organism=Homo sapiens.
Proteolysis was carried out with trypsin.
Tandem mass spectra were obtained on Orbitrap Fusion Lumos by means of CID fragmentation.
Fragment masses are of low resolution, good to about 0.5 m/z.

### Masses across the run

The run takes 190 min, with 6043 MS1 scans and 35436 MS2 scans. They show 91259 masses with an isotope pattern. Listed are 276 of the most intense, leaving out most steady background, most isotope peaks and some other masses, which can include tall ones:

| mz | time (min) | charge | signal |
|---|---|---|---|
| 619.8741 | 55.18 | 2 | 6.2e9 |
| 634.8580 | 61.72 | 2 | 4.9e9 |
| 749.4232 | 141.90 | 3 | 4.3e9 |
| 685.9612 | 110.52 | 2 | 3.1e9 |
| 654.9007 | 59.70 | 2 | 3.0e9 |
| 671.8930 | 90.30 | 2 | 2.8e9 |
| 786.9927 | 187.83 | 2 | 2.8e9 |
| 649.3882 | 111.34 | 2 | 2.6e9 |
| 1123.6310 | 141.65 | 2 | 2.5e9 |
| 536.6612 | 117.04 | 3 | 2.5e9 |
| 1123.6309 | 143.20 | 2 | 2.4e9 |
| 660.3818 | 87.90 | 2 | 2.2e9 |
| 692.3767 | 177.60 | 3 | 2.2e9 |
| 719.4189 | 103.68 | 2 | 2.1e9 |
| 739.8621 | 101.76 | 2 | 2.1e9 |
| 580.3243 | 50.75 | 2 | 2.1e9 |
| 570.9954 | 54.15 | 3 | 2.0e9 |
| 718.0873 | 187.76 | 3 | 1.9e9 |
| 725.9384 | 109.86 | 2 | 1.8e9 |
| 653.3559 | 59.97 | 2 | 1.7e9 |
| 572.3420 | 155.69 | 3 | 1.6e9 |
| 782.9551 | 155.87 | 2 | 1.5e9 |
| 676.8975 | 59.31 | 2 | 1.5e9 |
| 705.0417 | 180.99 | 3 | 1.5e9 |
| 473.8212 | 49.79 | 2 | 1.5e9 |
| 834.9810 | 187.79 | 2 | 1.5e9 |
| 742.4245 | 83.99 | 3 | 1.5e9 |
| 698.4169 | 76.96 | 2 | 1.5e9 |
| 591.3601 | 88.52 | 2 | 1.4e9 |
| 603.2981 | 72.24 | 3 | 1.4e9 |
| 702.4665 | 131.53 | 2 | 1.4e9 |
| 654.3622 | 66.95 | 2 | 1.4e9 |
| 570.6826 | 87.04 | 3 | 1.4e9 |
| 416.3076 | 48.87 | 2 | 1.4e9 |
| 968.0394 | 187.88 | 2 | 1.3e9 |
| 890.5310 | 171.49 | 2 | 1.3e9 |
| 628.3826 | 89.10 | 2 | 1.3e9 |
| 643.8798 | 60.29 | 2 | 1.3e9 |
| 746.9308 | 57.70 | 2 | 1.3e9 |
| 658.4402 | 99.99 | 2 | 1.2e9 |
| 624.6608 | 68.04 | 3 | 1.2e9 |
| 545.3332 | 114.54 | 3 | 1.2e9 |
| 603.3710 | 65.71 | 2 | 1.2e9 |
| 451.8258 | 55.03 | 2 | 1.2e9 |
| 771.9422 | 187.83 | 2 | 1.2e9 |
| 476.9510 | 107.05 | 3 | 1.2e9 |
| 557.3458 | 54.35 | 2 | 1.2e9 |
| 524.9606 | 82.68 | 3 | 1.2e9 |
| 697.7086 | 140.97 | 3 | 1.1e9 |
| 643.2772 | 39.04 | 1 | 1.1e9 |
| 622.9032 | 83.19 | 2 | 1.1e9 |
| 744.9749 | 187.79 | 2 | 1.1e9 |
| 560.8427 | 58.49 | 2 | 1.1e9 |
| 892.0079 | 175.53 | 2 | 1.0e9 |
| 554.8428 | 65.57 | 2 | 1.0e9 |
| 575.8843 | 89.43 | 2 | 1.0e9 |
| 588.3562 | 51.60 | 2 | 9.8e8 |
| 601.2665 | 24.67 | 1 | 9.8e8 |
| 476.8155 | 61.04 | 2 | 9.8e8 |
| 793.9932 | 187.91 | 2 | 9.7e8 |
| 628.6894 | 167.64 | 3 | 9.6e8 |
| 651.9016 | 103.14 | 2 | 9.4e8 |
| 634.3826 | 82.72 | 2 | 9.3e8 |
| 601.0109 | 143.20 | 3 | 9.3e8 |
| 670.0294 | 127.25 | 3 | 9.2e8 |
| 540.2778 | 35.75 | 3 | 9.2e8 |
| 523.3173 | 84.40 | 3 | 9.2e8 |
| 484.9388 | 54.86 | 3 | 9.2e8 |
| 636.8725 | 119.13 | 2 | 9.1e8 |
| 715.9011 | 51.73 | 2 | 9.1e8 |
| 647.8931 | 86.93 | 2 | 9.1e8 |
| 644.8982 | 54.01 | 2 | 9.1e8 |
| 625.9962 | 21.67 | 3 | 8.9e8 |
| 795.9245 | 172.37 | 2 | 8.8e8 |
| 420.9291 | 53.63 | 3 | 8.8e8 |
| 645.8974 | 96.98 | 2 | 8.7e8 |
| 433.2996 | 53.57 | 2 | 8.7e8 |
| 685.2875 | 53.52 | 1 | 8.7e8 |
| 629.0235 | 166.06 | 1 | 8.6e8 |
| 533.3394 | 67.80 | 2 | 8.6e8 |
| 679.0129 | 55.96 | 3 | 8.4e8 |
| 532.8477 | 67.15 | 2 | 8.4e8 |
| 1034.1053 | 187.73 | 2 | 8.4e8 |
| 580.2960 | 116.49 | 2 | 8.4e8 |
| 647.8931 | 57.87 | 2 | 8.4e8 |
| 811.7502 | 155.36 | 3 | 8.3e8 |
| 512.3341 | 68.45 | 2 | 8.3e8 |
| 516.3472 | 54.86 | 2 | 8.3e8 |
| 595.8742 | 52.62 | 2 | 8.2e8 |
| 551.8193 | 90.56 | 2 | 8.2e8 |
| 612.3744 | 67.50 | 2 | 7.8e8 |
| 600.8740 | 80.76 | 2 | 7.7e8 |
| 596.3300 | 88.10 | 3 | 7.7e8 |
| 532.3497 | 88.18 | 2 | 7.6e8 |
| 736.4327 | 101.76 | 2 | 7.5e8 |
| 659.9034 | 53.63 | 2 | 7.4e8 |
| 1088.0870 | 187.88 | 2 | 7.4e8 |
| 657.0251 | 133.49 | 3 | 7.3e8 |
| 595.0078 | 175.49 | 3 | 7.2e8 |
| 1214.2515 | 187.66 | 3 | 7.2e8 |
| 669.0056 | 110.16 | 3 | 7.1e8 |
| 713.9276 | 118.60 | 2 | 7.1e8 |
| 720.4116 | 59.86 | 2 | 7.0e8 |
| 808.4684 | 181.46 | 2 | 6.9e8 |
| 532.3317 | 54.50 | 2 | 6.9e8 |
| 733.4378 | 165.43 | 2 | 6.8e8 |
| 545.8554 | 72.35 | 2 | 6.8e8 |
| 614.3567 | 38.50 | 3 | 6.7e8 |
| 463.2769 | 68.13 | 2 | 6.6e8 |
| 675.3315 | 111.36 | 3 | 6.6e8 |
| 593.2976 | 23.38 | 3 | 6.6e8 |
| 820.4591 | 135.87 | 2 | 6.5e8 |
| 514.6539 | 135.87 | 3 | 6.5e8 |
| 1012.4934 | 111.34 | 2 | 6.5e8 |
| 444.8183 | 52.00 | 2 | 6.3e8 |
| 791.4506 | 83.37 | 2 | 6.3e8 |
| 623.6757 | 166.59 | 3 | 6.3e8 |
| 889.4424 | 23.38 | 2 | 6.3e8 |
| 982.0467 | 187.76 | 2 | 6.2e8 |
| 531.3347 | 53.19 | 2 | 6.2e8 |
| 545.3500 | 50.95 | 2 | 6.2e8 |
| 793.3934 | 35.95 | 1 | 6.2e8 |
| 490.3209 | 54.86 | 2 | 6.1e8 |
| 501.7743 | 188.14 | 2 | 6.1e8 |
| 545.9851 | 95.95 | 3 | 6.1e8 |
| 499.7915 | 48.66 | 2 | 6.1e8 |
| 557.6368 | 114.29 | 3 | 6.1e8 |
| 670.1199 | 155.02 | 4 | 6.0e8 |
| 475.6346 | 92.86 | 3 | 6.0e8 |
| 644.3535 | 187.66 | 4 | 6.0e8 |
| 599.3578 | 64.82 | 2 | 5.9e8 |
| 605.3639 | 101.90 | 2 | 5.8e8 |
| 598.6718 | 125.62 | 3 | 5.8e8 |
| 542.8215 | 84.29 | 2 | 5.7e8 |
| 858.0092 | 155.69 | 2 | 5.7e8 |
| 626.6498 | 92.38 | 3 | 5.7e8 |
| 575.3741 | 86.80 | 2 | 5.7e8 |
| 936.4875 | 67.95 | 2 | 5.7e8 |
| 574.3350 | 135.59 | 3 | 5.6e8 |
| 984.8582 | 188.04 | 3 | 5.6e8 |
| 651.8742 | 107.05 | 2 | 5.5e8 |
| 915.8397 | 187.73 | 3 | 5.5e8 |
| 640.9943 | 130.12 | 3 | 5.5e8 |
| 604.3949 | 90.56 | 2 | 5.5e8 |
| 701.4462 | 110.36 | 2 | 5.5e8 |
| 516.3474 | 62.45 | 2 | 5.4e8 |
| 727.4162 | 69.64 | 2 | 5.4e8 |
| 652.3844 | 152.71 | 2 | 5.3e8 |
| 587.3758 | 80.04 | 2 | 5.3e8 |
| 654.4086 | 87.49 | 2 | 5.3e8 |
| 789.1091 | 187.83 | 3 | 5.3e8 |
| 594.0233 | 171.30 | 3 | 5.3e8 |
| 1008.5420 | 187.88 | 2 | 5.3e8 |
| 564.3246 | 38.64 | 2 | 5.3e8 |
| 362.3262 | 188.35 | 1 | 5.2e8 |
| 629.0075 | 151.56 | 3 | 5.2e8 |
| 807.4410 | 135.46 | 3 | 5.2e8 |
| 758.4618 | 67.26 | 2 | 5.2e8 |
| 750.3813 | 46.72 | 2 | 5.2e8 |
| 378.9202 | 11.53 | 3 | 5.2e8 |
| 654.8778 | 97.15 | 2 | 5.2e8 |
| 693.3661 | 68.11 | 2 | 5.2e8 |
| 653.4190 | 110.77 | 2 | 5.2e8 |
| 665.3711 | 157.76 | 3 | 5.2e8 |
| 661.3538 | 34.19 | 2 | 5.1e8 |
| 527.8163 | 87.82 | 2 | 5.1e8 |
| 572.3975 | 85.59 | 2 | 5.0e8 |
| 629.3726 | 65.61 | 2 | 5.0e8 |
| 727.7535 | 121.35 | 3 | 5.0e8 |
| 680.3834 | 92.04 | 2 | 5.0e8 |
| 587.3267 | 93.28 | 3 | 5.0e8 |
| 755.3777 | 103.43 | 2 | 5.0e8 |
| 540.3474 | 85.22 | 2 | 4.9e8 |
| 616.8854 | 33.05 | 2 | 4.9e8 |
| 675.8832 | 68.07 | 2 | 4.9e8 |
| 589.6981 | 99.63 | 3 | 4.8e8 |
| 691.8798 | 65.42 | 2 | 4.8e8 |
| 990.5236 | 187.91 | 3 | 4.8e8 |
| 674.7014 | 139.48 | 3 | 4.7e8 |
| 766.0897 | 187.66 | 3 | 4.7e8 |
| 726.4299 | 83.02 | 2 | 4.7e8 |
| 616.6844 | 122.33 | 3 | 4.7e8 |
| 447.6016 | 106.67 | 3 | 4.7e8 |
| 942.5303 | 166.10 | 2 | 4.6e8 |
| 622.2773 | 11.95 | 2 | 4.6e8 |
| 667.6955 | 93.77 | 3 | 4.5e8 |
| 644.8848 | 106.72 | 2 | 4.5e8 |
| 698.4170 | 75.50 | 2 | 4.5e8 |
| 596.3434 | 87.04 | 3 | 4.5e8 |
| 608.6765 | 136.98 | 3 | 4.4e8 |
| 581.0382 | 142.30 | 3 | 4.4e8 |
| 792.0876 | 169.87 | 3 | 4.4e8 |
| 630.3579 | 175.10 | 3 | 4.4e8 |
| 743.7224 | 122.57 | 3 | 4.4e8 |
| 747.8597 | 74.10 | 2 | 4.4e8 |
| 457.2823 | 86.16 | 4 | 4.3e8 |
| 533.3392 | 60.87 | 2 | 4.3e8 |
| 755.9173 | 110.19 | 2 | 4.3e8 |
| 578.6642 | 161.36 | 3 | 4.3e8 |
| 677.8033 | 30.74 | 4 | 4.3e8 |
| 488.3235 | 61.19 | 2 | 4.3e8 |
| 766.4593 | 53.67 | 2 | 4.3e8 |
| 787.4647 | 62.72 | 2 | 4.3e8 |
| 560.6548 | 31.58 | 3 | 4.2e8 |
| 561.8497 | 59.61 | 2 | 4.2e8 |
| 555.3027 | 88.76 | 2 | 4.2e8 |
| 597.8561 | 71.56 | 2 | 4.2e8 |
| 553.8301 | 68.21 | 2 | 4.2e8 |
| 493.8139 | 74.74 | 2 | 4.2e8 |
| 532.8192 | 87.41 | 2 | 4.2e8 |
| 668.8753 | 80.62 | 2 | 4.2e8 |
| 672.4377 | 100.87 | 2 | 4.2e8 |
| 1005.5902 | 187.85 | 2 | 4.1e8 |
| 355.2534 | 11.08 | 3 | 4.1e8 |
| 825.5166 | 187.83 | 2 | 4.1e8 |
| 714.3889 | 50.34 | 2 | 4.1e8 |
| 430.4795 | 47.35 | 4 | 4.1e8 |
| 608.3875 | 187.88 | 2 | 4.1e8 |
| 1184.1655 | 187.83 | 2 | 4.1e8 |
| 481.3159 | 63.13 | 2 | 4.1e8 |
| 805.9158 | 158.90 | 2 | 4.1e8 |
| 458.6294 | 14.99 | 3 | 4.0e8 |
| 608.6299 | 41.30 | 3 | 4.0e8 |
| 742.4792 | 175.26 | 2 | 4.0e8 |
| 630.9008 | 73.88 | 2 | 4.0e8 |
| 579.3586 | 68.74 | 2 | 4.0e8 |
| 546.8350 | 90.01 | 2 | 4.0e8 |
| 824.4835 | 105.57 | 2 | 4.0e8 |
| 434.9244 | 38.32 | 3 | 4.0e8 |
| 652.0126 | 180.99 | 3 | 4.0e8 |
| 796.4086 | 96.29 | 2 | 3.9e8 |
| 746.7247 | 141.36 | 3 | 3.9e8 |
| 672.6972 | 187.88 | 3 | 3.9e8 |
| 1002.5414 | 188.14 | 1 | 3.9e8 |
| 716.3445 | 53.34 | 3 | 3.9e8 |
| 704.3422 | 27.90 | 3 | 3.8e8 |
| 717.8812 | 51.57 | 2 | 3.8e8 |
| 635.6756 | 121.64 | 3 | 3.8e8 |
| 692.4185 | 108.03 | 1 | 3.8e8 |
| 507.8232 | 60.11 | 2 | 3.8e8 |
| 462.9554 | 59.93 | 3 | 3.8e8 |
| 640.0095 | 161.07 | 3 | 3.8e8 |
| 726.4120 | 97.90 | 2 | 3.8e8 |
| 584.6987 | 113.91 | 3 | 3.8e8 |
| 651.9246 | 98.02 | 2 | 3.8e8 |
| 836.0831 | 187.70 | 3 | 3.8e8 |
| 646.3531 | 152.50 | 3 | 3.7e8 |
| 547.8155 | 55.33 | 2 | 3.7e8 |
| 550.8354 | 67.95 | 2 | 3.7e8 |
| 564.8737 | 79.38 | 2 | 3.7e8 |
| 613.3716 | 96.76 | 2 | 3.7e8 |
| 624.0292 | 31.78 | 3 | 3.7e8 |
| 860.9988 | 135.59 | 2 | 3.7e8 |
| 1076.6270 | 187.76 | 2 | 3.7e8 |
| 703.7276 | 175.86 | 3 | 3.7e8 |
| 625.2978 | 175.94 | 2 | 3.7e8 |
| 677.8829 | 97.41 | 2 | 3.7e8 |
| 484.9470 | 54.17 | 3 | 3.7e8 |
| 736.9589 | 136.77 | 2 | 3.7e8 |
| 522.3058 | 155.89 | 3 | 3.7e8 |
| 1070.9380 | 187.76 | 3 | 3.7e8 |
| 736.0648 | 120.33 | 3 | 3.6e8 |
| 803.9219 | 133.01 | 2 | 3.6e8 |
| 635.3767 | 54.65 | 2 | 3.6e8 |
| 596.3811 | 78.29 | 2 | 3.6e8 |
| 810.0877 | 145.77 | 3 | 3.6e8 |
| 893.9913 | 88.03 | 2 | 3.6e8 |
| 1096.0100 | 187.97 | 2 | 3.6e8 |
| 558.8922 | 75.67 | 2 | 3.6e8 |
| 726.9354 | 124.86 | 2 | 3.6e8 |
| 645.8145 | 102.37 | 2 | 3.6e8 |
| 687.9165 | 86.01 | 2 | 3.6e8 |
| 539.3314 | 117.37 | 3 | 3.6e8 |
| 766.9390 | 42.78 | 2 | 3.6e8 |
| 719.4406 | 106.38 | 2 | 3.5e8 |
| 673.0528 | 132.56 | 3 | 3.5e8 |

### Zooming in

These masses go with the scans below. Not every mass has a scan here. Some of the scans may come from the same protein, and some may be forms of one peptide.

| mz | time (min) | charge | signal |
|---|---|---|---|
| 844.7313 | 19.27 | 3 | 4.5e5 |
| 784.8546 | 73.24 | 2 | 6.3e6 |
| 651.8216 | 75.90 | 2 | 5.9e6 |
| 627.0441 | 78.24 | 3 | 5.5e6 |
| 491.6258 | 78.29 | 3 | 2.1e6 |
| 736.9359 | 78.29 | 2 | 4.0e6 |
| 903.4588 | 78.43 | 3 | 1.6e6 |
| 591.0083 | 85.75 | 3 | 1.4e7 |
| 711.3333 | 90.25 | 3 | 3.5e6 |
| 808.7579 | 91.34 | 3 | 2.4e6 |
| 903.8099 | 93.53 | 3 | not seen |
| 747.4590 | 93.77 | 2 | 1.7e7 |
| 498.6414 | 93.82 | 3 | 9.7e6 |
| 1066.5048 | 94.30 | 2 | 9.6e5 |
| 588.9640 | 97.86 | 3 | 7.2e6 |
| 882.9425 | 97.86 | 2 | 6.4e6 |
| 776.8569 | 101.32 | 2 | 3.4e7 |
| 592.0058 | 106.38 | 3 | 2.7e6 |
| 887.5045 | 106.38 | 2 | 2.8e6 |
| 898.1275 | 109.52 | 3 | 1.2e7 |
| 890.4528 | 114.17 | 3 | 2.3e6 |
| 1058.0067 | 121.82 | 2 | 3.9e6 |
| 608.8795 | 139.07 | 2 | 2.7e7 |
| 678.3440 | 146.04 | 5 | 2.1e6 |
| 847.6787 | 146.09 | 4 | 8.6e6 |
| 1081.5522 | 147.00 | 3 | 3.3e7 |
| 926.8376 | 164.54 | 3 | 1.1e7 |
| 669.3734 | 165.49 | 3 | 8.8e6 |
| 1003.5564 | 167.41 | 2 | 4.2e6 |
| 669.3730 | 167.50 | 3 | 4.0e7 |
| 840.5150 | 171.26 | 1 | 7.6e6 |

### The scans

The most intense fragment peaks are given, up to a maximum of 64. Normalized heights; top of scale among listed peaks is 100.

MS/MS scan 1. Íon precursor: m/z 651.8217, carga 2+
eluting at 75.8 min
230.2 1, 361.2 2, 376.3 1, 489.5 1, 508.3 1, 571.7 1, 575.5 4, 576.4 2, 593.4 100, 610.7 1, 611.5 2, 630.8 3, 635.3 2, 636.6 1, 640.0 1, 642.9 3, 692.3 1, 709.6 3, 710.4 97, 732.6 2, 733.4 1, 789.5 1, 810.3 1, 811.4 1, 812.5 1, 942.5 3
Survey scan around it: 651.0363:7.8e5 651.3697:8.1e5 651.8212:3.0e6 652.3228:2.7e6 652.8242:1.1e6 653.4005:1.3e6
Best hit: (tmt)-MFSDPSSFR (90%)
Interpreted peaks: y5+ at 593.4, b4+ at 710.4, y5-H2O+ at 575.5, prec-H2O++ at 642.9, y8+ at 942.5

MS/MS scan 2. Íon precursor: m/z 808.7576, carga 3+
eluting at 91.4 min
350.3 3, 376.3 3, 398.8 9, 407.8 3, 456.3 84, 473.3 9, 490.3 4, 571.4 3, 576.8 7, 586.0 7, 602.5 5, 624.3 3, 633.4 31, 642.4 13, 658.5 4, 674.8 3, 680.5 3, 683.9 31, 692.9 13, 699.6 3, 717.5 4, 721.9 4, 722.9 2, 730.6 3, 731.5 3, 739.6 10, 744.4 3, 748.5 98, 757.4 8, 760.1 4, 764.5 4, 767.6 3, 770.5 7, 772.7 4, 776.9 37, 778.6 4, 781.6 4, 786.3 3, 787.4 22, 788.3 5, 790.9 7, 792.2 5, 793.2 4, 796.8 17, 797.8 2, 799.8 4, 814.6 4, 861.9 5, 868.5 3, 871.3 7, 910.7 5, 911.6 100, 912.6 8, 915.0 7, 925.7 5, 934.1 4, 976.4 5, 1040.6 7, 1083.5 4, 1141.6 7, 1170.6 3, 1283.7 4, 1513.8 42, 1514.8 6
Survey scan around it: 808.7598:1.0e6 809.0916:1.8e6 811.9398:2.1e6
Best hit: (tmt)-TFTTSTSQSLTEPPDEK(tmt)P (99%)
Interpreted peaks: y6+ at 911.6, b12-H2O++ at 748.5, y6++ or y2-NH3+ at 456.3, b12+ at 1513.8, b11-H2O++ at 683.9, b10-H2O++ at 633.4, b13-H2O++ at 796.8, b11++ at 692.9, b10++ at 642.4, y5-H2O++ at 398.8, y2+ at 473.3, y6+ 13C at 912.6, b12++ at 757.4, b9-H2O++ at 576.8, b9++ at 586.0, y8+ at 1141.6, y7+ at 1040.6, b12+ 13C at 1514.8, y3+ at 602.5, b8+ at 1083.5, y4+ at 717.5, b10+ at 1283.7, y5+ at 814.6, y5++ at 407.8, b5+ at 767.6, b6+ at 868.5, b9+ at 1170.6, y8++ at 571.4, b4+ at 680.5

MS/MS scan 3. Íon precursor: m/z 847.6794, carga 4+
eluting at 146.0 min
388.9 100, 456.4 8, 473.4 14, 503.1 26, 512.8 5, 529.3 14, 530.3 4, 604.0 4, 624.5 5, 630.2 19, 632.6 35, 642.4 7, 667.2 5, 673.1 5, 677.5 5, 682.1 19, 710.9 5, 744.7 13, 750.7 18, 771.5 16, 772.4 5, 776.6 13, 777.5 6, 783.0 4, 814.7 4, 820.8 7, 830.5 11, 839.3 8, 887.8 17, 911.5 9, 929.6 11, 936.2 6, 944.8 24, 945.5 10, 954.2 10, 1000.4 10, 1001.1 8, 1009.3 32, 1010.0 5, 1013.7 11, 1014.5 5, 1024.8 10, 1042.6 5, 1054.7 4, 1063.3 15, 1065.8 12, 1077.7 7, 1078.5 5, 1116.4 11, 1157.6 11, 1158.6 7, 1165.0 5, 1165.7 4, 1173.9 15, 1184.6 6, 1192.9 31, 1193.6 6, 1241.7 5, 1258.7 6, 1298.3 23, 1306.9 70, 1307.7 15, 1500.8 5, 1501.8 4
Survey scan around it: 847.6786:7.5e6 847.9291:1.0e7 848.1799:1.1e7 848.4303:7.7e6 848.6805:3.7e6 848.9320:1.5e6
Best hit: (tmt)-SPDLEASLDTLENNC(cam)HVGSDIDFRPK(tmt) (99%)
Interpreted peaks: y4++ at 388.9, b22++ at 1306.9, y9++ at 632.6, y15++ at 1009.3, b20++ at 1192.9, y6++ at 503.1, y14++ at 944.8, y14+++ or b10++ at 630.2, y10++ at 682.1, y11++ at 750.7, y13++ at 887.8, b5+ at 771.5, b17++ at 1063.3, y18++ at 1173.9, y2+ at 473.4, b3+ at 529.3, y17+++ at 744.7, y4+ at 776.6, y16++ at 1065.8, y12++ at 830.5, b7+ at 929.6, b9+ at 1157.6, y17++ at 1116.4, b16++ at 1013.7, y25+++ at 1024.8, y23+++ at 954.2, b7-H2O+ at 911.5, y2-NH3+ at 456.4, b4+ at 642.4, b9+ 13C at 1158.6, y4+ 13C at 777.5, b10+ at 1258.7, b5+ 13C at 772.4, b12+ at 1500.8, b8+ at 1042.6, y8++ at 604.0, b12+ 13C at 1501.8, b3+ 13C at 530.3

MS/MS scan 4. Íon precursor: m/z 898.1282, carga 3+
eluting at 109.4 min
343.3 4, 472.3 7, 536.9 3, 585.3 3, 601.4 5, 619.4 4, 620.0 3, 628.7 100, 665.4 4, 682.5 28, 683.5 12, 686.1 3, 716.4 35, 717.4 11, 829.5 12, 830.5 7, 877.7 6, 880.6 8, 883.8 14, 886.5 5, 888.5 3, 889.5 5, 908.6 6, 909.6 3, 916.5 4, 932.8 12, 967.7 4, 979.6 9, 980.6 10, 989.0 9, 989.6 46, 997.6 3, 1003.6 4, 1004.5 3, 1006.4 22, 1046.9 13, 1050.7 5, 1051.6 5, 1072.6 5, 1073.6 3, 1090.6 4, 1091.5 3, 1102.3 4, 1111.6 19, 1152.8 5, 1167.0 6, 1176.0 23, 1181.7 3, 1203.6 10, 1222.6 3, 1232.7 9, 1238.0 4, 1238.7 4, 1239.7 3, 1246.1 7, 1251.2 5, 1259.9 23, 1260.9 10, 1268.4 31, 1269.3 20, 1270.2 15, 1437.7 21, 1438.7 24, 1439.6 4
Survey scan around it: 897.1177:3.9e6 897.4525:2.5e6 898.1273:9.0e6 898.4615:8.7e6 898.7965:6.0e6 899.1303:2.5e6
Best hit: (tmt)-LEEDISSSMTN(deam)STAASRPPVTLR (85%) or another sequence or form (15%)
Interpreted peaks: y12++ at 628.7, b4+ at 716.4, y6+ at 682.5, b11+ 13C at 1438.7, b22++ at 1259.9, y22++ at 1176.0, b17++ at 1006.4, b11+ at 1437.7, y20++ at 1046.9, y6+ 13C at 683.5, b5+ at 829.5, y18++ at 932.8, b4+ 13C at 717.4, y19++ at 989.0, y9-NH3+ at 979.6, b5+ 13C at 830.5, b2+ at 472.3, y8-NH3+ at 908.6, y10-NH3+ at 1050.7, b20++ at 1152.8, b3+ at 601.4, b8-H2O+ at 1072.6, b8+ at 1090.6, b6+ at 916.5, y6-NH3+ at 665.4, b1+ at 343.3, b7+ at 1003.6, y8-NH3+ 13C at 909.6, y13++ at 686.1, y5+ at 585.3, b8+ 13C at 1091.5, b7+ 13C at 1004.5, b8-H2O+ 13C at 1073.6

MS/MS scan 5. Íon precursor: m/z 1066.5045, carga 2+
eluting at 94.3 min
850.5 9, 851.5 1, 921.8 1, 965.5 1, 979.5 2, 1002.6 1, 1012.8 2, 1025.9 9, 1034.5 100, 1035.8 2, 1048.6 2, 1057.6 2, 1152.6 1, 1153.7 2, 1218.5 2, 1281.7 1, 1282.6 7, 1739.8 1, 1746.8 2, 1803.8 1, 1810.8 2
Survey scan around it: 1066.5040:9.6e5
Best hit: (tmt)-VM(ox)NMEESTN(deam)GSLAAEFR (45%) or (tmt)-VMNM(ox)EESTNGSLAAEFR via the M+1 peak (15%) or (tmt)-VM(ox)N(deam)MEESTNGSLAAEFR (15%) or (tmt)-VM(ox)NMEESTNGSLAAEFR via the M+1 peak (10%) or another sequence or form (15%)
Interpreted peaks, taking the likeliest candidate: b5+ or y8+ at 850.5, y11+ at 1153.7, b15+ at 1810.8, b6+ at 979.5

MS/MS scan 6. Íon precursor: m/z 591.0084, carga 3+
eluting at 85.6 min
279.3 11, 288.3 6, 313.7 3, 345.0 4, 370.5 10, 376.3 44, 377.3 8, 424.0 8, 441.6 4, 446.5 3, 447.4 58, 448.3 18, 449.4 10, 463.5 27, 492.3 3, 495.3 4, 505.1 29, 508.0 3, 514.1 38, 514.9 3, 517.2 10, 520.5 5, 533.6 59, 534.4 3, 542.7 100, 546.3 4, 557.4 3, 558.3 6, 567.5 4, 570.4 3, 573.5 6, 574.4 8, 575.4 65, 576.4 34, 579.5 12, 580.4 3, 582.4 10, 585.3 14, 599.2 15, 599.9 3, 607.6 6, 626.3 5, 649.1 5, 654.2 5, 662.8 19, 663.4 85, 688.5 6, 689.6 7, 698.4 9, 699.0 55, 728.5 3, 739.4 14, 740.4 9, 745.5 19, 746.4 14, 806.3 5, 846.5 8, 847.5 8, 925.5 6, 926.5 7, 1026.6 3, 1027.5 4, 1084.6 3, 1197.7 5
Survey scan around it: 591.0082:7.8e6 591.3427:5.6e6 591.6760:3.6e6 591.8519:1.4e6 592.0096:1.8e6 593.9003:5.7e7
Best hit: (tmt)-QHMLWTGIQAK(tmt) (99%)
Interpreted peaks: b7++ at 542.7, y3+ at 575.4, b7-H2O++ at 533.6, y2+ at 447.4, y1+ at 376.3, b6++ at 514.1, b6-H2O++ at 505.1, b5++ at 463.5, b9++ at 662.8, y5+ at 745.5, y2+ 13C at 448.3, b8++ at 599.2, b4+ at 739.4, prec-H2O+++ at 585.3, b4++ at 370.5, y7++ at 517.2, b10++ at 698.4, y1+ 13C at 377.3, y6+ at 846.5, y6++ at 424.0, y4+ at 688.5, y3++ at 288.3, y3-NH3+ at 558.3, b5+ at 925.5, y8++ at 573.5, b3+ at 626.3, b2+ at 495.3, b6+ at 1026.6, y5-NH3+ at 728.5, y3-H2O+ at 557.4, b3++ at 313.7

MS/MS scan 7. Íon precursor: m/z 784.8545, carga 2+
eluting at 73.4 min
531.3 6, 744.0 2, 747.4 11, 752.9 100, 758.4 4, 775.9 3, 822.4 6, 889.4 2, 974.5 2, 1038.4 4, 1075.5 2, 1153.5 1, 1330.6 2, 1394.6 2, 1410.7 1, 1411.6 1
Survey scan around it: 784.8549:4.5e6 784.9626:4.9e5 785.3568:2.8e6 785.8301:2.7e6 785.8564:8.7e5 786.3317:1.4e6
Best hit: (tmt)-WDTDAAWGM(ox)DR (99%)
Interpreted peaks: b4+ at 747.4, b2+ at 531.3, y7+ at 822.4, y9+ at 1038.4, prec-H2O++ at 775.9, b6+ at 889.4, b10+ at 1394.6, b7+ at 1075.5, y10+ at 1153.5

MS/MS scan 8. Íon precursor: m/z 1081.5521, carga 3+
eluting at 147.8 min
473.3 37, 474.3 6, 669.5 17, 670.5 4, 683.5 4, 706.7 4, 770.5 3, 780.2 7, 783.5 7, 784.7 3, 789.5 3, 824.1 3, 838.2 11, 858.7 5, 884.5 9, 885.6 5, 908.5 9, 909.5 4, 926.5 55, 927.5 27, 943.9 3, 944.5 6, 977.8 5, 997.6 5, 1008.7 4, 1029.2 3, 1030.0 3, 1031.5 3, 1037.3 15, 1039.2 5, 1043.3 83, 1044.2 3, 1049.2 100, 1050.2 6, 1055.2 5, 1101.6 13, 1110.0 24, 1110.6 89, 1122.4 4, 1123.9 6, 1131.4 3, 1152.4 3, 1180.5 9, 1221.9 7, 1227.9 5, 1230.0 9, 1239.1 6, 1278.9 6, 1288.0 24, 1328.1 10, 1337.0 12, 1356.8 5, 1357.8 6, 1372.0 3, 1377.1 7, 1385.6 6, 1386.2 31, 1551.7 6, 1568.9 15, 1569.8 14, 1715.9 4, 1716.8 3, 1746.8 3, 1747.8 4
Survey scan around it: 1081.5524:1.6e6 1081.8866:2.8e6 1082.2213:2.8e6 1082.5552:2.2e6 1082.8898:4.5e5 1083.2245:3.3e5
Best hit: (tmt)-GSVPLSSS(ph)PPATHFPDETEITNPVPK(tmt) (50%) or (tmt)-GSVPLSSSPPAT(ph)HFPDETEITNPVPK(tmt) (15%) or (tmt)-GSVPLSS(ph)SPPATHFPDETEITNPVPK(tmt) (10%) or another sequence or form (25%)
These differ only in where the modification sits.
Interpreted peaks, taking the likeliest candidate: prec-H3PO4+++ at 1049.2, b8-H3PO4+ at 926.5, y2+ or b3+ at 473.3, b8-H3PO4+ 13C at 927.5, b22++ or y22-H3PO4++ at 1288.0, y18++ at 1110.0, y4+ at 669.5, y12+ at 1568.9, y12+ 13C at 1569.8, y18-NH3++ or y18-H2O++ at 1101.6, b14++ at 838.2, y22-H2O++ or b23-NH3++ at 1328.1, y6+ at 884.5, b20++ at 1180.5, y5+ at 783.5, y10+ 13C at 1357.8, y10+ at 1356.8, y13++ at 858.7, y7+ at 997.6, y6+ 13C at 885.6, b17++ at 1008.7, b5+ at 683.5, y13+ at 1715.9, y4+ 13C at 670.5, y13+ 13C at 1716.8, b20-H3PO4++ at 1131.4, b16++ at 943.9, b6+ at 770.5, y5+ 13C at 784.7

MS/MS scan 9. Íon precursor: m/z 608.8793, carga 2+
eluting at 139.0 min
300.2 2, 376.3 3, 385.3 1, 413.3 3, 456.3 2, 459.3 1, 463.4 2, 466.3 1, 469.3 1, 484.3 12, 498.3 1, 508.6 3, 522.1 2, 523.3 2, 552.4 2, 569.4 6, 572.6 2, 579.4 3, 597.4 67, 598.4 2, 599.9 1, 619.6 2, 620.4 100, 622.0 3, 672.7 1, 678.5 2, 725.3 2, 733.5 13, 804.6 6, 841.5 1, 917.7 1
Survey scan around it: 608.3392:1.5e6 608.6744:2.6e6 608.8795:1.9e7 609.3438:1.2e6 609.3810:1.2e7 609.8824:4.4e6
Best hit: AEVLALPFK(tmt) (99%)
Interpreted peaks: y3+ at 620.4, b6+ at 597.4, y4+ at 733.5, b5+ at 484.3, y5+ at 804.6, a6+ at 569.4, b6-H2O+ at 579.4, y1+ at 376.3, b4+ at 413.3, b6+ 13C at 598.4, b8+ at 841.5

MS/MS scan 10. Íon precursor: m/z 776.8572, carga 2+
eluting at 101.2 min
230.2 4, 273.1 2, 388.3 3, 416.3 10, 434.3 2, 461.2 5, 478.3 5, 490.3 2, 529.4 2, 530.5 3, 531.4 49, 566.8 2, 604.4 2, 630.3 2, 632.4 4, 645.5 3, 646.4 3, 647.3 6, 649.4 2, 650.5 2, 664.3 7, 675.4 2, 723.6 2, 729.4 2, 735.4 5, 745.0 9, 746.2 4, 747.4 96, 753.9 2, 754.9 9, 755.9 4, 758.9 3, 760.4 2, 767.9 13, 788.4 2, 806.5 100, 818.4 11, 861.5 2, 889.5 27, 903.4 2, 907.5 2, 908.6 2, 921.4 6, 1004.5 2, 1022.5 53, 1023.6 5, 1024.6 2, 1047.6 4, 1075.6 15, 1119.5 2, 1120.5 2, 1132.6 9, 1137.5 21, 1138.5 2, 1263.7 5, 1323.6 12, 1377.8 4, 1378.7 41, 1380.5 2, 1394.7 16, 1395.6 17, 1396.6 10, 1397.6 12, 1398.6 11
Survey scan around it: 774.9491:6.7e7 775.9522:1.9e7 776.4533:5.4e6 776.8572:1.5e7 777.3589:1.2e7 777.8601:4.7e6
Relative to scan 7, the neutral mass is about 15.99 Da lighter. Recurring here: that scan's b2+, b4+, b6+ and b7+. Shifted by that mass: scan 7's b10+ to 1378.7, y7+ to 806.5, y9+ to 1022.5, y10+ to 1137.5.
Best hit: (tmt)-WDTDAAWGMDR (99%)
Interpreted peaks: y7+ at 806.5, b4+ at 747.4, y9+ at 1022.5, b2+ at 531.4, b10+ at 1378.7, b6+ at 889.5, y10+ at 1137.5, b7+ at 1075.6, prec-H2O++ at 767.9, b5+ at 818.4, b1+ at 416.3, b8+ at 1132.6, y5+ at 664.3, y5-NH3+ at 647.3, y8+ at 921.4, y6+ at 735.4, y9+ 13C at 1023.6, y4+ at 478.3, b9+ at 1263.7, b3+ at 632.4, a7+ at 1047.6, a1+ at 388.3, y5-H2O+ at 646.4, a6+ at 861.5, y9-H2O+ at 1004.5, y2-NH3+ at 273.1, y10+ 13C at 1138.5, b4-H2O+ at 729.4, y7-H2O+ at 788.4, y10-H2O+ at 1119.5, y8-H2O+ at 903.4, a3+ at 604.4

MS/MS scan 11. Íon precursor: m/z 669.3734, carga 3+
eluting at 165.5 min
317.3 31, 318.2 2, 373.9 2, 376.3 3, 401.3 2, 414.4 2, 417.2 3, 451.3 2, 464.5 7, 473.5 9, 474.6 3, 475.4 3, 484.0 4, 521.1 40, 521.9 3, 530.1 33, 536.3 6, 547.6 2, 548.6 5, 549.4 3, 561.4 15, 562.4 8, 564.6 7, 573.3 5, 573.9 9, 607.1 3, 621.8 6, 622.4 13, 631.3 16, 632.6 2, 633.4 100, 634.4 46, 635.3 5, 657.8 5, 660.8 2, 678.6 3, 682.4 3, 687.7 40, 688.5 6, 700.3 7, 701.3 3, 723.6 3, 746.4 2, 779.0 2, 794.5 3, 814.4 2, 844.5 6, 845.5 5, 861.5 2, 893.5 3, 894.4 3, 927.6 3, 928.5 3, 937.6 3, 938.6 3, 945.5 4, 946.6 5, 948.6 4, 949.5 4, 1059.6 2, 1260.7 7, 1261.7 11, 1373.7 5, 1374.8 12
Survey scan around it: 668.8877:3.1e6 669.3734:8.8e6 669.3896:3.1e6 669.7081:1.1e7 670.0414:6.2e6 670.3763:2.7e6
Best hit: (tmt)-LAFPGETLSDIPC(cam)K(tmt) (99%)
Interpreted peaks: y3+ at 633.4, y3+ 13C at 634.4, b11++ at 687.7, b8-H2O++ at 521.1, b8++ at 530.1, y3++ at 317.3, b10++ at 631.3, b3+ at 561.4, b7++ at 473.5, b10+ at 1260.7, y2+ at 536.3, b11+ at 1373.7, y6+ at 948.6, b7+ at 945.5, y11++ at 723.6, y1+ at 376.3, b7-H2O+ at 927.6, y5+ at 861.5, y4++ at 373.9, y4+ at 746.4, b2+ at 414.4

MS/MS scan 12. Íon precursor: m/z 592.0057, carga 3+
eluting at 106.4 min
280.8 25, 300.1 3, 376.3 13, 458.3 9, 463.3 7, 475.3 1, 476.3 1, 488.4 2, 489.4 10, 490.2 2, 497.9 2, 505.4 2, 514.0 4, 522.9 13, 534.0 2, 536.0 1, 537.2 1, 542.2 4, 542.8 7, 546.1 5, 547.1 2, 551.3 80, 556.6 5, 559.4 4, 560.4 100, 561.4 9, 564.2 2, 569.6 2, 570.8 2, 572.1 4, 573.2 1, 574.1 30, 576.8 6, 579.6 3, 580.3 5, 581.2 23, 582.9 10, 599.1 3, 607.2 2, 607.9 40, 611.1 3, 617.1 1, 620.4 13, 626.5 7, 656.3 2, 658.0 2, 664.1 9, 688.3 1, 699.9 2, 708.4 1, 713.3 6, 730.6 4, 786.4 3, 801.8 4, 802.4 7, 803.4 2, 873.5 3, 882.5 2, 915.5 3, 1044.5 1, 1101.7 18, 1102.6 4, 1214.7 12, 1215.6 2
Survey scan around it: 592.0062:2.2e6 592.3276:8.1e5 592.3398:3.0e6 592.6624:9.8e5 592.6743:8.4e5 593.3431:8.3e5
Best hit: (tmt)-EESLNIEGLPSK(tmt) (99%)
Interpreted peaks: y3+ at 560.4, b8++ at 551.3, b9++ at 607.9, y3++ at 280.8, b8+ at 1101.7, y1+ at 376.3, b7++ at 522.9, b9+ at 1214.7, b6++ at 458.3, y3+ 13C at 561.4, y2+ at 463.3, b5+ at 802.4, y5+ at 730.6, b8+ 13C at 1102.6, b6+ at 915.5, b9+ 13C at 1215.6, b5+ 13C at 803.4, b7+ at 1044.5

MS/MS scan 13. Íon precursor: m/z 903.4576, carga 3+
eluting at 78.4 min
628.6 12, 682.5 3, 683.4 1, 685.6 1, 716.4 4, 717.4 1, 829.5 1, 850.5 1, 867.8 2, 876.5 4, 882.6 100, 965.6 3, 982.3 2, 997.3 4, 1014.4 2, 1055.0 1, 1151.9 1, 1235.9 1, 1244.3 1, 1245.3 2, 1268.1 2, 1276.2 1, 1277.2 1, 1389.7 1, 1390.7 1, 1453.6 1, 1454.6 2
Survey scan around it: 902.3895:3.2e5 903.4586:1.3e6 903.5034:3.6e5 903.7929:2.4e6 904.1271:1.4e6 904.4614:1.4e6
Best hit: (tmt)-LEEDISSSM(ox)TN(deam)STAASRPPVTLR (40%) or another sequence or form (60%)
Interpreted peaks: y12++ at 628.6, y19++ at 997.3, b4+ at 716.4, y6+ at 682.5, b4+ 13C at 717.4, y6+ 13C at 683.4

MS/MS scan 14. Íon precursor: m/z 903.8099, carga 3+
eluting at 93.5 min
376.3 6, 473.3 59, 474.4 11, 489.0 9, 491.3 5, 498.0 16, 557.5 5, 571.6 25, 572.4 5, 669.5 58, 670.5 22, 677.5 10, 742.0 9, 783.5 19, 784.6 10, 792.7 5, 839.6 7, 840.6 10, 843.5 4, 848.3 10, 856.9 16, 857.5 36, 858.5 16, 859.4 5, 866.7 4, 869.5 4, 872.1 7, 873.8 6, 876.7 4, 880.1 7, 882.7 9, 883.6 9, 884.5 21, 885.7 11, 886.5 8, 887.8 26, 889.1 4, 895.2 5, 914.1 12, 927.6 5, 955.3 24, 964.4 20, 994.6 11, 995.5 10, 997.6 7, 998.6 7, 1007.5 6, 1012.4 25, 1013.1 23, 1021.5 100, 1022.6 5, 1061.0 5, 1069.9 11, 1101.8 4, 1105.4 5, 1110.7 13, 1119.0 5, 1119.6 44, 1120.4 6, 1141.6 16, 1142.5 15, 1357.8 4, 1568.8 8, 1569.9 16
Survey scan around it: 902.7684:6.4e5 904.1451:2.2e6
Best hit: (tmt)-SSSPPATHFPDETEITNPVPK(tmt) (99%)
Interpreted peaks: b17++ at 1021.5, y2+ at 473.3, y4+ at 669.5, b7+ at 857.5, b9++ at 571.6, y4+ 13C at 670.5, y6+ at 884.5, b16++ at 964.4, y5+ at 783.5, b14++ at 856.9, b9+ at 1141.6, b8++ at 498.0, b18++ at 1069.9, b8+ at 994.6, y2+ 13C at 474.4, y6+ 13C at 885.7, y5+ 13C at 784.6, b11++ at 677.5, b12++ at 742.0, y12+ at 1568.8, y7+ at 997.6, b3+ at 491.3, b19++ at 1119.0

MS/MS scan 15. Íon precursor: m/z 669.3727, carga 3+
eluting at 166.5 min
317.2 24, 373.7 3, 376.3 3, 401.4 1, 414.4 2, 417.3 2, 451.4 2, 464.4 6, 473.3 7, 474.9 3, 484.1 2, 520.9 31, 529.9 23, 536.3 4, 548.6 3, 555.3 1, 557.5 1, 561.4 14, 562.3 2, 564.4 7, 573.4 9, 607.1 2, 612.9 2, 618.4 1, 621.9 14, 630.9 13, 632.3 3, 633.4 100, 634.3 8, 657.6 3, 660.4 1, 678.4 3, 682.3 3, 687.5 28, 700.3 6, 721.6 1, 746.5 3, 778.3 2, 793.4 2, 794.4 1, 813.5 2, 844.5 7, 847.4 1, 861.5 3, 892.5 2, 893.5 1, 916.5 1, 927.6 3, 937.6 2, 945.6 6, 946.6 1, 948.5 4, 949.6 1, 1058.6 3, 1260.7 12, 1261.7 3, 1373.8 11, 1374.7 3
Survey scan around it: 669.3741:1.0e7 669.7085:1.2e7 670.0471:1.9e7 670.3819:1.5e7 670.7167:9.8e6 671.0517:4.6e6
The same precursor as scan 11. Recurring here: that scan's y1+, y2+, y3+, y3++, y4+, y4++, y5+ and y6+.
Best hit: (tmt)-LAFPGETLSDIPC(cam)K(tmt) (99%)
Interpreted peaks: y3+ at 633.4, b8-H2O++ at 520.9, b11++ or a5+ at 687.5, y3++ at 317.2, b8++ at 529.9, b10-H2O++ at 621.9, b3+ at 561.4, b10++ at 630.9, b10+ at 1260.7, b11+ at 1373.8, y3+ 13C at 634.3, b7++ at 473.3, b9-H2O++ at 564.4, b7-H2O++ at 464.4, b7+ at 945.6, y2+ at 536.3, y6+ at 948.5, y4+ at 746.5, y1+ at 376.3, y4++ at 373.7, b7-H2O+ at 927.6, b10+ 13C at 1261.7, y6++ at 474.9, b11+ 13C at 1374.7, y5+ at 861.5, b11-H2O++ at 678.4, b8+ at 1058.6, b3+ 13C at 562.3, b2+ at 414.4, y6+ 13C at 949.6, b7+ 13C at 946.6

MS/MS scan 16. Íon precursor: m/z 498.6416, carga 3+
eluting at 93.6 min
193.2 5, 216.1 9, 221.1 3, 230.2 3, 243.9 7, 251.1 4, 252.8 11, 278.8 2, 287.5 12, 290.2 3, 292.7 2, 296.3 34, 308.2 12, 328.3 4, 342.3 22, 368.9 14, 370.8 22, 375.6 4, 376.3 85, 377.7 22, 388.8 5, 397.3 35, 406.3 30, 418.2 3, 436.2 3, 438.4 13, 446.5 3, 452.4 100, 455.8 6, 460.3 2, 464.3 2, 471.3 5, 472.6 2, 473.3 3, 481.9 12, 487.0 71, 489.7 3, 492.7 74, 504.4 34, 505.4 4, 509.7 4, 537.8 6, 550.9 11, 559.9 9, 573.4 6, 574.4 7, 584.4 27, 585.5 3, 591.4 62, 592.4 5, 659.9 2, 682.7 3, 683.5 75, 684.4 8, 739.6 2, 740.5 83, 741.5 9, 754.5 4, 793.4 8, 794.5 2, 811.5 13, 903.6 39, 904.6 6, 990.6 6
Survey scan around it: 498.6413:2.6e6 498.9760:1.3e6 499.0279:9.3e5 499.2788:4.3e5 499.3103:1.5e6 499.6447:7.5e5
Best hit: (tmt)-IQLVGYSQK(tmt) (99%)
Interpreted peaks: b6++ at 452.4, y1+ at 376.3, b5+ at 740.5, b4+ at 683.5, prec-H2O+++ at 492.7, b7-H2O++ at 487.0, y3+ at 591.4, b6+ at 903.6, y2+ at 504.4, y3++ at 296.3, y5++ at 406.3, b3+ at 584.4, y4++ at 377.7, b4++ at 342.3, b5++ at 370.8, y4-H2O++ at 368.9, y5+ at 811.5, b8-H2O++ at 550.9, y2++ at 252.8, b5+ 13C at 741.5, b8++ at 559.9, y5-H2O+ at 793.4, b4+ 13C at 684.4, y3-NH3+ at 574.4, b6+ 13C at 904.6, y3-H2O+ at 573.4, y6++ at 455.8, b7+ at 990.6, y3+ 13C at 592.4, b2+ at 471.3, y2+ 13C at 505.4, y4+ at 754.5, b3+ 13C at 585.5

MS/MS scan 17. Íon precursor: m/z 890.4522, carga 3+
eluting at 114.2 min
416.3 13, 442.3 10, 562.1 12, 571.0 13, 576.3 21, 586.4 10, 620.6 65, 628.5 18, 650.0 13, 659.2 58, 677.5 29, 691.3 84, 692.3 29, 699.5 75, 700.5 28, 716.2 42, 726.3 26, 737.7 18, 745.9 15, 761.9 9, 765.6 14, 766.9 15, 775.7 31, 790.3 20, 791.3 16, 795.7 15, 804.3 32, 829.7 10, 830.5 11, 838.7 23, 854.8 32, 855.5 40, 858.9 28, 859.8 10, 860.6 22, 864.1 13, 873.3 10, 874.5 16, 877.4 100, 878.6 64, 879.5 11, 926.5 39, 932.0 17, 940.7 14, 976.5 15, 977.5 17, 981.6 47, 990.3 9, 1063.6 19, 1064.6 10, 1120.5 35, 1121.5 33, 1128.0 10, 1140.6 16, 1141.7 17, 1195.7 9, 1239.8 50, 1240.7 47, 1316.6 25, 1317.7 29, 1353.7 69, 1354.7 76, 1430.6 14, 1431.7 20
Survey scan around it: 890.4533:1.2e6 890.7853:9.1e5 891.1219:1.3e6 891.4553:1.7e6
Best hit: (tmt)-GVLEAPDTQVNPVGSVSVDC(cam)GPSR (99%)
Interpreted peaks: y8+ at 877.4, y6+ at 691.3, b5+ at 699.5, b11+ at 1353.7, b10++ at 620.6, y13++ at 659.2, b10+ at 1239.8, b10+ 13C at 1240.7, y14++ at 716.2, y11+ at 1120.5, b14++ at 804.3, b13++ at 775.7, y6+ 13C at 692.3, b5+ 13C at 700.5, y13+ at 1316.6, b15-H2O++ at 838.7, y5+ at 576.3, y7+ at 790.3, y10+ at 1063.6, b4+ at 628.5, b9+ at 1140.6, y9+ at 976.5, y14+ at 1430.6, b17++ at 940.7, y15++ at 765.6, y4+ at 416.3, y13-H2O++ at 650.0, y10+ 13C at 1064.6, y16++ at 829.7, b22-H2O++ at 1195.7, b18++ at 990.3

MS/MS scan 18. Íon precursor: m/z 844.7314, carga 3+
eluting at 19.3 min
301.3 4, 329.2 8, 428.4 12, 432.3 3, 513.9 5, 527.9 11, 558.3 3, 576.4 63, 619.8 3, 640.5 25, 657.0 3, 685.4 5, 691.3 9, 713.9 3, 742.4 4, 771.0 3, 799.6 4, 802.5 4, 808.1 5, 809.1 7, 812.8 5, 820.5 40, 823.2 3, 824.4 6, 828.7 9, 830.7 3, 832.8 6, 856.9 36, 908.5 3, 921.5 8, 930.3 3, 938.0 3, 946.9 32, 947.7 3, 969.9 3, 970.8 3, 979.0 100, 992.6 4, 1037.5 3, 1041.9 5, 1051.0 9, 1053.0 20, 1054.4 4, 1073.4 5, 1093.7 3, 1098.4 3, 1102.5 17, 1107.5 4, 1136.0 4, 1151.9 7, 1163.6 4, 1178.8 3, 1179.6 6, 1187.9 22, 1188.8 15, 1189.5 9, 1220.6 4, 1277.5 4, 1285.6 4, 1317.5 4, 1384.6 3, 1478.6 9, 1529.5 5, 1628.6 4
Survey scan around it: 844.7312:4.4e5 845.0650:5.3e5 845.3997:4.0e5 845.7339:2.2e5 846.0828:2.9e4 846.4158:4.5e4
Best hit: (tmt)-VVPDREEGGSGGGGGGDEDGSLGSR (99%)
Interpreted peaks: b19++ at 979.0, y6+ at 576.4, y8+ at 820.5, b17++ at 856.9, y21++ at 946.9, b4+ at 640.5, y23++ at 1053.0, y24++ at 1102.5, b2+ at 428.4, b7++ at 527.9, b21++ at 1051.0, y7+ at 691.3, y18+ at 1478.6, b18++ at 921.5, b1+ at 329.2, b24++ at 1179.6, b12++ at 685.4, b14++ at 742.4, b23++ at 1136.0, y14+ at 1220.6, b22++ at 1107.5, y13+ at 1163.6, y10+ at 992.6, y15+ at 1277.5, b16++ at 799.6, b11++ at 657.0, y21-H2O++ at 938.0, b13++ at 713.9, y4+ at 432.3, b7-NH3+ at 1037.5, y6-H2O+ at 558.3, b15++ at 771.0, b6-NH3+ at 908.5

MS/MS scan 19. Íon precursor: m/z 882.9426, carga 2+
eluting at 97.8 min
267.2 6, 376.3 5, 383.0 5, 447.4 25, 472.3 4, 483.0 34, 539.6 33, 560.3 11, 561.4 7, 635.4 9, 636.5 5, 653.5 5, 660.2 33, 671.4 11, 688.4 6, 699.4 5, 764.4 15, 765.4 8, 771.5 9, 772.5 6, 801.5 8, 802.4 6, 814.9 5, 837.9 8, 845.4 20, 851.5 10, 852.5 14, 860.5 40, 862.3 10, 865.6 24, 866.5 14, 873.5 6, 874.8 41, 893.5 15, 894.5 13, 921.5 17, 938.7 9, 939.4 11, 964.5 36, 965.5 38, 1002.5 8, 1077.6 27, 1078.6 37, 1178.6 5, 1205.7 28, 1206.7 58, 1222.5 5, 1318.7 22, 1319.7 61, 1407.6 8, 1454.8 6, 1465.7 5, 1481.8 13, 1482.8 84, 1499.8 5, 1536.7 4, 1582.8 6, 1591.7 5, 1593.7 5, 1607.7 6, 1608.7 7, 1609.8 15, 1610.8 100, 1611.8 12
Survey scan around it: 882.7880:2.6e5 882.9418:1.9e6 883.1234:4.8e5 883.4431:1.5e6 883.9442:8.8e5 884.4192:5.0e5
Best hit: (tmt)-AGNYEEALQLYQH (99%)
Interpreted peaks: prec-NH3++ at 874.8, b7+ at 964.5, b9+ at 1205.7, b8+ at 1077.6, y3+ at 447.4, b10+ at 1318.7, b6+ at 893.5, b5+ at 764.4, b12+ at 1609.8, b11+ at 1481.8, y4+ at 560.3, y5-NH3+ at 671.4, b4+ at 635.4, y11+ at 1407.6, b5+ 13C at 765.4, y6+ at 801.5, y5+ at 688.4, y2-NH3+ at 267.2, b12-H2O+ at 1591.7, b3+ at 472.3

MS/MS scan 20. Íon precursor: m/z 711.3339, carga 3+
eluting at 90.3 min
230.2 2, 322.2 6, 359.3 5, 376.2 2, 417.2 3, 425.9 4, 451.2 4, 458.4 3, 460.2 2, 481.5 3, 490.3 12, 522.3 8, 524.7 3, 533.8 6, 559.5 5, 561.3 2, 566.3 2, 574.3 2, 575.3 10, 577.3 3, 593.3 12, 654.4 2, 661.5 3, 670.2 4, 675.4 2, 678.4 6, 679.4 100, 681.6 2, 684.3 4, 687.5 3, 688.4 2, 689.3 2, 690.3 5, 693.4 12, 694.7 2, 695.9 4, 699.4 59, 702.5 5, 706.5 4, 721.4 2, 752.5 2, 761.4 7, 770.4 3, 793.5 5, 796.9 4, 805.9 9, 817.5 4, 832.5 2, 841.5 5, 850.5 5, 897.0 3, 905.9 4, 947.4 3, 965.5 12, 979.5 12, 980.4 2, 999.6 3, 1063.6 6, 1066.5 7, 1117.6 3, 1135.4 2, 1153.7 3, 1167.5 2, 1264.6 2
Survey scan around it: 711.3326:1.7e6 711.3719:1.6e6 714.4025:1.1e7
Best hit: (tmt)-VMNM(ox)EESTN(deam)GSLAAEFR (95%)
Interpreted peaks: a4+ at 693.4, b6+ or b16++ at 979.5, y5+ at 593.3, b6++ at 490.3, y9+ at 965.5, y5-H2O+ or b8-H2O++ at 575.3, b13++ at 805.9, y4+ at 522.3, b12-H2O++ at 761.4, y2+ at 322.2, b14++ at 841.5, y7+ at 793.5, b15++ at 905.9, b13-H2O++ at 796.9, y3+ at 451.2, b15-H2O++ at 897.0, b12++ at 770.4, y11++ at 577.3, y11+ at 1153.7, y9-H2O+ at 947.4, b4+ at 721.4, b3+ at 574.3, b8+ at 1167.5

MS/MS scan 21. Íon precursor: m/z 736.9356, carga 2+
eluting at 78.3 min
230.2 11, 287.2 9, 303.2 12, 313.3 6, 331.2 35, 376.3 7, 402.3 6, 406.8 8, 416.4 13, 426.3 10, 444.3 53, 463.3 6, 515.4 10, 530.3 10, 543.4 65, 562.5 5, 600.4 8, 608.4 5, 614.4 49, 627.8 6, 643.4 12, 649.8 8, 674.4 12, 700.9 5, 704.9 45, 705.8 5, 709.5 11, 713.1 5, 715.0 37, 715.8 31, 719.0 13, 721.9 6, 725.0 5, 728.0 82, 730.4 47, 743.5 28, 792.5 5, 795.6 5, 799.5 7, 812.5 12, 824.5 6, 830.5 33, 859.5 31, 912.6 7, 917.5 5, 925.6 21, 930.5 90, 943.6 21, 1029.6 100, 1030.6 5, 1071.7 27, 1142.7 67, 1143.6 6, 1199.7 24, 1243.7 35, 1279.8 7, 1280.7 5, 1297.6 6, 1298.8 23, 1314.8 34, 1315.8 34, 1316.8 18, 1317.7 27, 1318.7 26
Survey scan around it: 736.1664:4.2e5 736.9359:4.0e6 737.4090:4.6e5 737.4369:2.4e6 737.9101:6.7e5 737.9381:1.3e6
Best hit: (tmt)-TIVAESLQQVR (99%)
Interpreted peaks: y9+ at 1029.6, y8+ at 930.5, prec-H2O++ at 728.0, y10+ at 1142.7, b3+ at 543.4, b2+ at 444.3, b4+ at 614.4, y6+ at 730.4, b1+ at 331.2, b6+ at 830.5, y7+ at 859.5, b5+ at 743.5, b8+ at 1071.7, b9+ at 1199.7, b10+ at 1298.8, b7+ at 943.6, b7-H2O+ at 925.6, a2+ at 416.4, a1+ at 303.2, b6-H2O+ at 812.5, y5+ at 643.4, a3+ at 515.4, y4+ at 530.3, b2-H2O+ at 426.3, y8-H2O+ at 912.6, y3+ at 402.3, y10+ 13C at 1143.6, y9+ 13C at 1030.6

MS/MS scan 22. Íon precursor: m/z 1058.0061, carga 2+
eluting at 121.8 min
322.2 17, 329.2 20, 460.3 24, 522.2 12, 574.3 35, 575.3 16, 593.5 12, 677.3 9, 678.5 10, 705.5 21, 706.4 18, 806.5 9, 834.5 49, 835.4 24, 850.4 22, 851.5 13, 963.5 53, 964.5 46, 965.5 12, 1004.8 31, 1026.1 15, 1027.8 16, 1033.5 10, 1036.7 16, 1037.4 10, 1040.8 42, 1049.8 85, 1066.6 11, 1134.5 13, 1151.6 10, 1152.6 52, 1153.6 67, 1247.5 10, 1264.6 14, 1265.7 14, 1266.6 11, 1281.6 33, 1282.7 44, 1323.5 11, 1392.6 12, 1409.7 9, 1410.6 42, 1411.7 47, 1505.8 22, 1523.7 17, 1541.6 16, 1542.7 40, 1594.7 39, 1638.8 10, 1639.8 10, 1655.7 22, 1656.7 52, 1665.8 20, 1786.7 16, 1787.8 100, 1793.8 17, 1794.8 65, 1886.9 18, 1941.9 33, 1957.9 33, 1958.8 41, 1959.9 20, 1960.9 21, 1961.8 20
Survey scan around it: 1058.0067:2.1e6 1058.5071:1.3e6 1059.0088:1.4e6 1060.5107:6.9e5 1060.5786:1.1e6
Relative to scan 20, the neutral mass is about 16.98 Da lighter. Shared peaks include scan 20's b3+, y2+, y4+ and y5+.
Best hit: (tmt)-VMNMEESTNGSLAAEFR (99%)
Interpreted peaks: b6+ at 963.5, y11+ at 1152.6, b5+ at 834.5, y9+ at 964.5, y13+ at 1410.6, b3+ at 574.3, y12+ at 1281.6, b2+ at 460.3, b5+ 13C at 835.4, y8+ at 850.4, y15+ at 1655.7, b4+ at 705.5, b1+ at 329.2, y6+ at 706.4, y14-H2O+ at 1523.7, b15+ at 1793.8, y2+ at 322.2, y16+ at 1786.7, y14+ at 1541.6, b9+ at 1265.7, y12-NH3+ at 1264.6, y8+ 13C at 851.5, b8-NH3+ or y11-H2O+ at 1134.5, y9+ 13C at 965.5, y5+ at 593.5, y4+ at 522.2, b11-NH3+ or y13-H2O+ at 1392.6, b9+ 13C at 1266.6, b7-NH3+ at 1033.5, b8+ at 1151.6, b9-H2O+ at 1247.5, a5+ at 806.5, a4+ at 677.3, b11+ at 1409.7

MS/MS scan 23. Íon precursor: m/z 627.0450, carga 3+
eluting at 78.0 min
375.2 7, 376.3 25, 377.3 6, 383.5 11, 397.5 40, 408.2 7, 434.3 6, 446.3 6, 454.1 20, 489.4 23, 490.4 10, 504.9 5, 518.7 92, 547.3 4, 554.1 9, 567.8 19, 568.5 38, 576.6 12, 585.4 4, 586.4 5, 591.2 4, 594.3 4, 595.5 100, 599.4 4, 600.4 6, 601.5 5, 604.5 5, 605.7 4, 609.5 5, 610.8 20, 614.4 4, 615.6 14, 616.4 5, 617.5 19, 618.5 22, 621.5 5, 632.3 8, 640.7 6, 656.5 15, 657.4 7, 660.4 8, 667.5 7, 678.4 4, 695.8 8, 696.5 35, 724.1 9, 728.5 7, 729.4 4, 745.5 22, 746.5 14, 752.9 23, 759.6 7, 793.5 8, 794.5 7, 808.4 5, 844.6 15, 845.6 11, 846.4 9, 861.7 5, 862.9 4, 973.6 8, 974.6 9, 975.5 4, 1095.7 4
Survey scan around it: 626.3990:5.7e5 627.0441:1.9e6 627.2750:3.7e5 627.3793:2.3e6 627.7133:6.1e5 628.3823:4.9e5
Best hit: (tmt)-LNQAHLEVQQLK(tmt) (99%)
Interpreted peaks: b7++ at 518.7, b5++ at 397.5, y1+ at 376.3, y2+ at 489.4, y4+ at 745.5, b6++ at 454.1, y3+ at 617.5, b8++ at 567.8, b4+ at 656.5, y5+ at 844.6, y4+ 13C at 746.5, y2+ 13C at 490.4, b5+ at 793.5, y6+ at 973.6, b4+ 13C at 657.4, y4-NH3+ at 728.5, y1+ 13C at 377.3, y3-NH3+ at 600.4, y4-NH3+ 13C at 729.4, b3+ at 585.4

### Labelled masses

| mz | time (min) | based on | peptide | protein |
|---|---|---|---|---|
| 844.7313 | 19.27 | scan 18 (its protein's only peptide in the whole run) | (tmt)-VVPDREEGGSGGGGGGDEDGSLGSR | SMAD6 (rests on one peptide) |
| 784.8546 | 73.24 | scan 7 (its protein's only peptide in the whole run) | (tmt)-WDTDAAWGM(ox)DR | ARFGAP2 (rests on one peptide) |
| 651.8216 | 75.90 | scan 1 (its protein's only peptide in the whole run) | (tmt)-MFSDPSSFR | ZNF668 (rests on one peptide) |
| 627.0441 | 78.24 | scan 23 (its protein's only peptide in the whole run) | (tmt)-LNQAHLEVQQLK(tmt) | ODF2 (rests on one peptide) |
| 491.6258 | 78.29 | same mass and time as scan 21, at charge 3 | (tmt)-TIVAESLQQVR | STAT1 |
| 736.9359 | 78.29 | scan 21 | (tmt)-TIVAESLQQVR | STAT1 |
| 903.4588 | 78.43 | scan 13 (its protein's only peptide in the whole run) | (tmt)-LEEDISSSM(ox)TN(deam)STAASRPPVTLR (only a guess) | PCBP2, if the peptide is right (rests on one peptide) |
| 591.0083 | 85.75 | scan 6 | (tmt)-QHMLWTGIQAK(tmt) | POLR3E |
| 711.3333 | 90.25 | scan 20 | (tmt)-VMNM(ox)EESTN(deam)GSLAAEFR | STAT1 |
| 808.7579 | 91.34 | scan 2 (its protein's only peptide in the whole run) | (tmt)-TFTTSTSQSLTEPPDEK(tmt)P | AVL9 (rests on one peptide) |
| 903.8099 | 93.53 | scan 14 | (tmt)-SSSPPATHFPDETEITNPVPK(tmt) | TOP2A |
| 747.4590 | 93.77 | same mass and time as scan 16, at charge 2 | (tmt)-IQLVGYSQK(tmt) | INTS9 |
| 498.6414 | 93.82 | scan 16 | (tmt)-IQLVGYSQK(tmt) | INTS9 |
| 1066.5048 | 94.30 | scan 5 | (tmt)-VM(ox)NMEESTN(deam)GSLAAEFR (modification uncertain) | STAT1 |
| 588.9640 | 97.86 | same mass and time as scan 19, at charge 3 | (tmt)-AGNYEEALQLYQH | VPS4B |
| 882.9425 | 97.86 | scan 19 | (tmt)-AGNYEEALQLYQH | VPS4B |
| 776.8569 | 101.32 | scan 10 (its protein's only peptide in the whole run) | (tmt)-WDTDAAWGMDR | ARFGAP2 (rests on one peptide) |
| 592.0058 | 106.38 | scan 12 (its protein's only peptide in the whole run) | (tmt)-EESLNIEGLPSK(tmt) | CEP89 (rests on one peptide) |
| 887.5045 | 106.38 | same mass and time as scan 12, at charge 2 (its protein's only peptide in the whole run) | (tmt)-EESLNIEGLPSK(tmt) | CEP89 (rests on one peptide) |
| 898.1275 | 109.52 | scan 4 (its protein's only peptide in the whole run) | (tmt)-LEEDISSSMTN(deam)STAASRPPVTLR | PCBP2 (rests on one peptide) |
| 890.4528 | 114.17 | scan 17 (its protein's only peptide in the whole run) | (tmt)-GVLEAPDTQVNPVGSVSVDC(cam)GPSR | FBXO34 (rests on one peptide) |
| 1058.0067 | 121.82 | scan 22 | (tmt)-VMNMEESTNGSLAAEFR | STAT1 |
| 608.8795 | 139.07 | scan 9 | AEVLALPFK(tmt) | INTS9 |
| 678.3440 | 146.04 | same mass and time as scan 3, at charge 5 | (tmt)-SPDLEASLDTLENNC(cam)HVGSDIDFRPK(tmt) | CHAF1A |
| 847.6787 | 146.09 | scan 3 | (tmt)-SPDLEASLDTLENNC(cam)HVGSDIDFRPK(tmt) | CHAF1A |
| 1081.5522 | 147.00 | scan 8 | (tmt)-GSVPLSSS(ph)PPATHFPDETEITNPVPK(tmt) (only a guess) | TOP2A, if the peptide is right |
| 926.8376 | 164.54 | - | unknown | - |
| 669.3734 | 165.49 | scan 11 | (tmt)-LAFPGETLSDIPC(cam)K(tmt) | CHAF1A |
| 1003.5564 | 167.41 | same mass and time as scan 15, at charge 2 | (tmt)-LAFPGETLSDIPC(cam)K(tmt) | CHAF1A |
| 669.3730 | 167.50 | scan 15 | (tmt)-LAFPGETLSDIPC(cam)K(tmt) | CHAF1A |
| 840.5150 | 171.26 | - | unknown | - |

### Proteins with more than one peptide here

- Scans 3, 11 and 15: 2 peptides of Chromatin assembly factor 1 subunit A (CHAF1A, Q13111). These scans cover residues 65-90 and 169-182 of its 956 residues.
- Scans 5, 20, 21 and 22: 2 peptides of Signal transducer and activator of transcription 1-alpha/beta (STAT1, P42224). These scans cover residues 264-274 and 389-405 of its 750 residues.
- Scans 9 and 16: 2 peptides of Integrator complex subunit 9 (INTS9, Q9NV88). These scans cover residues 194-202 and 502-510 of its 658 residues.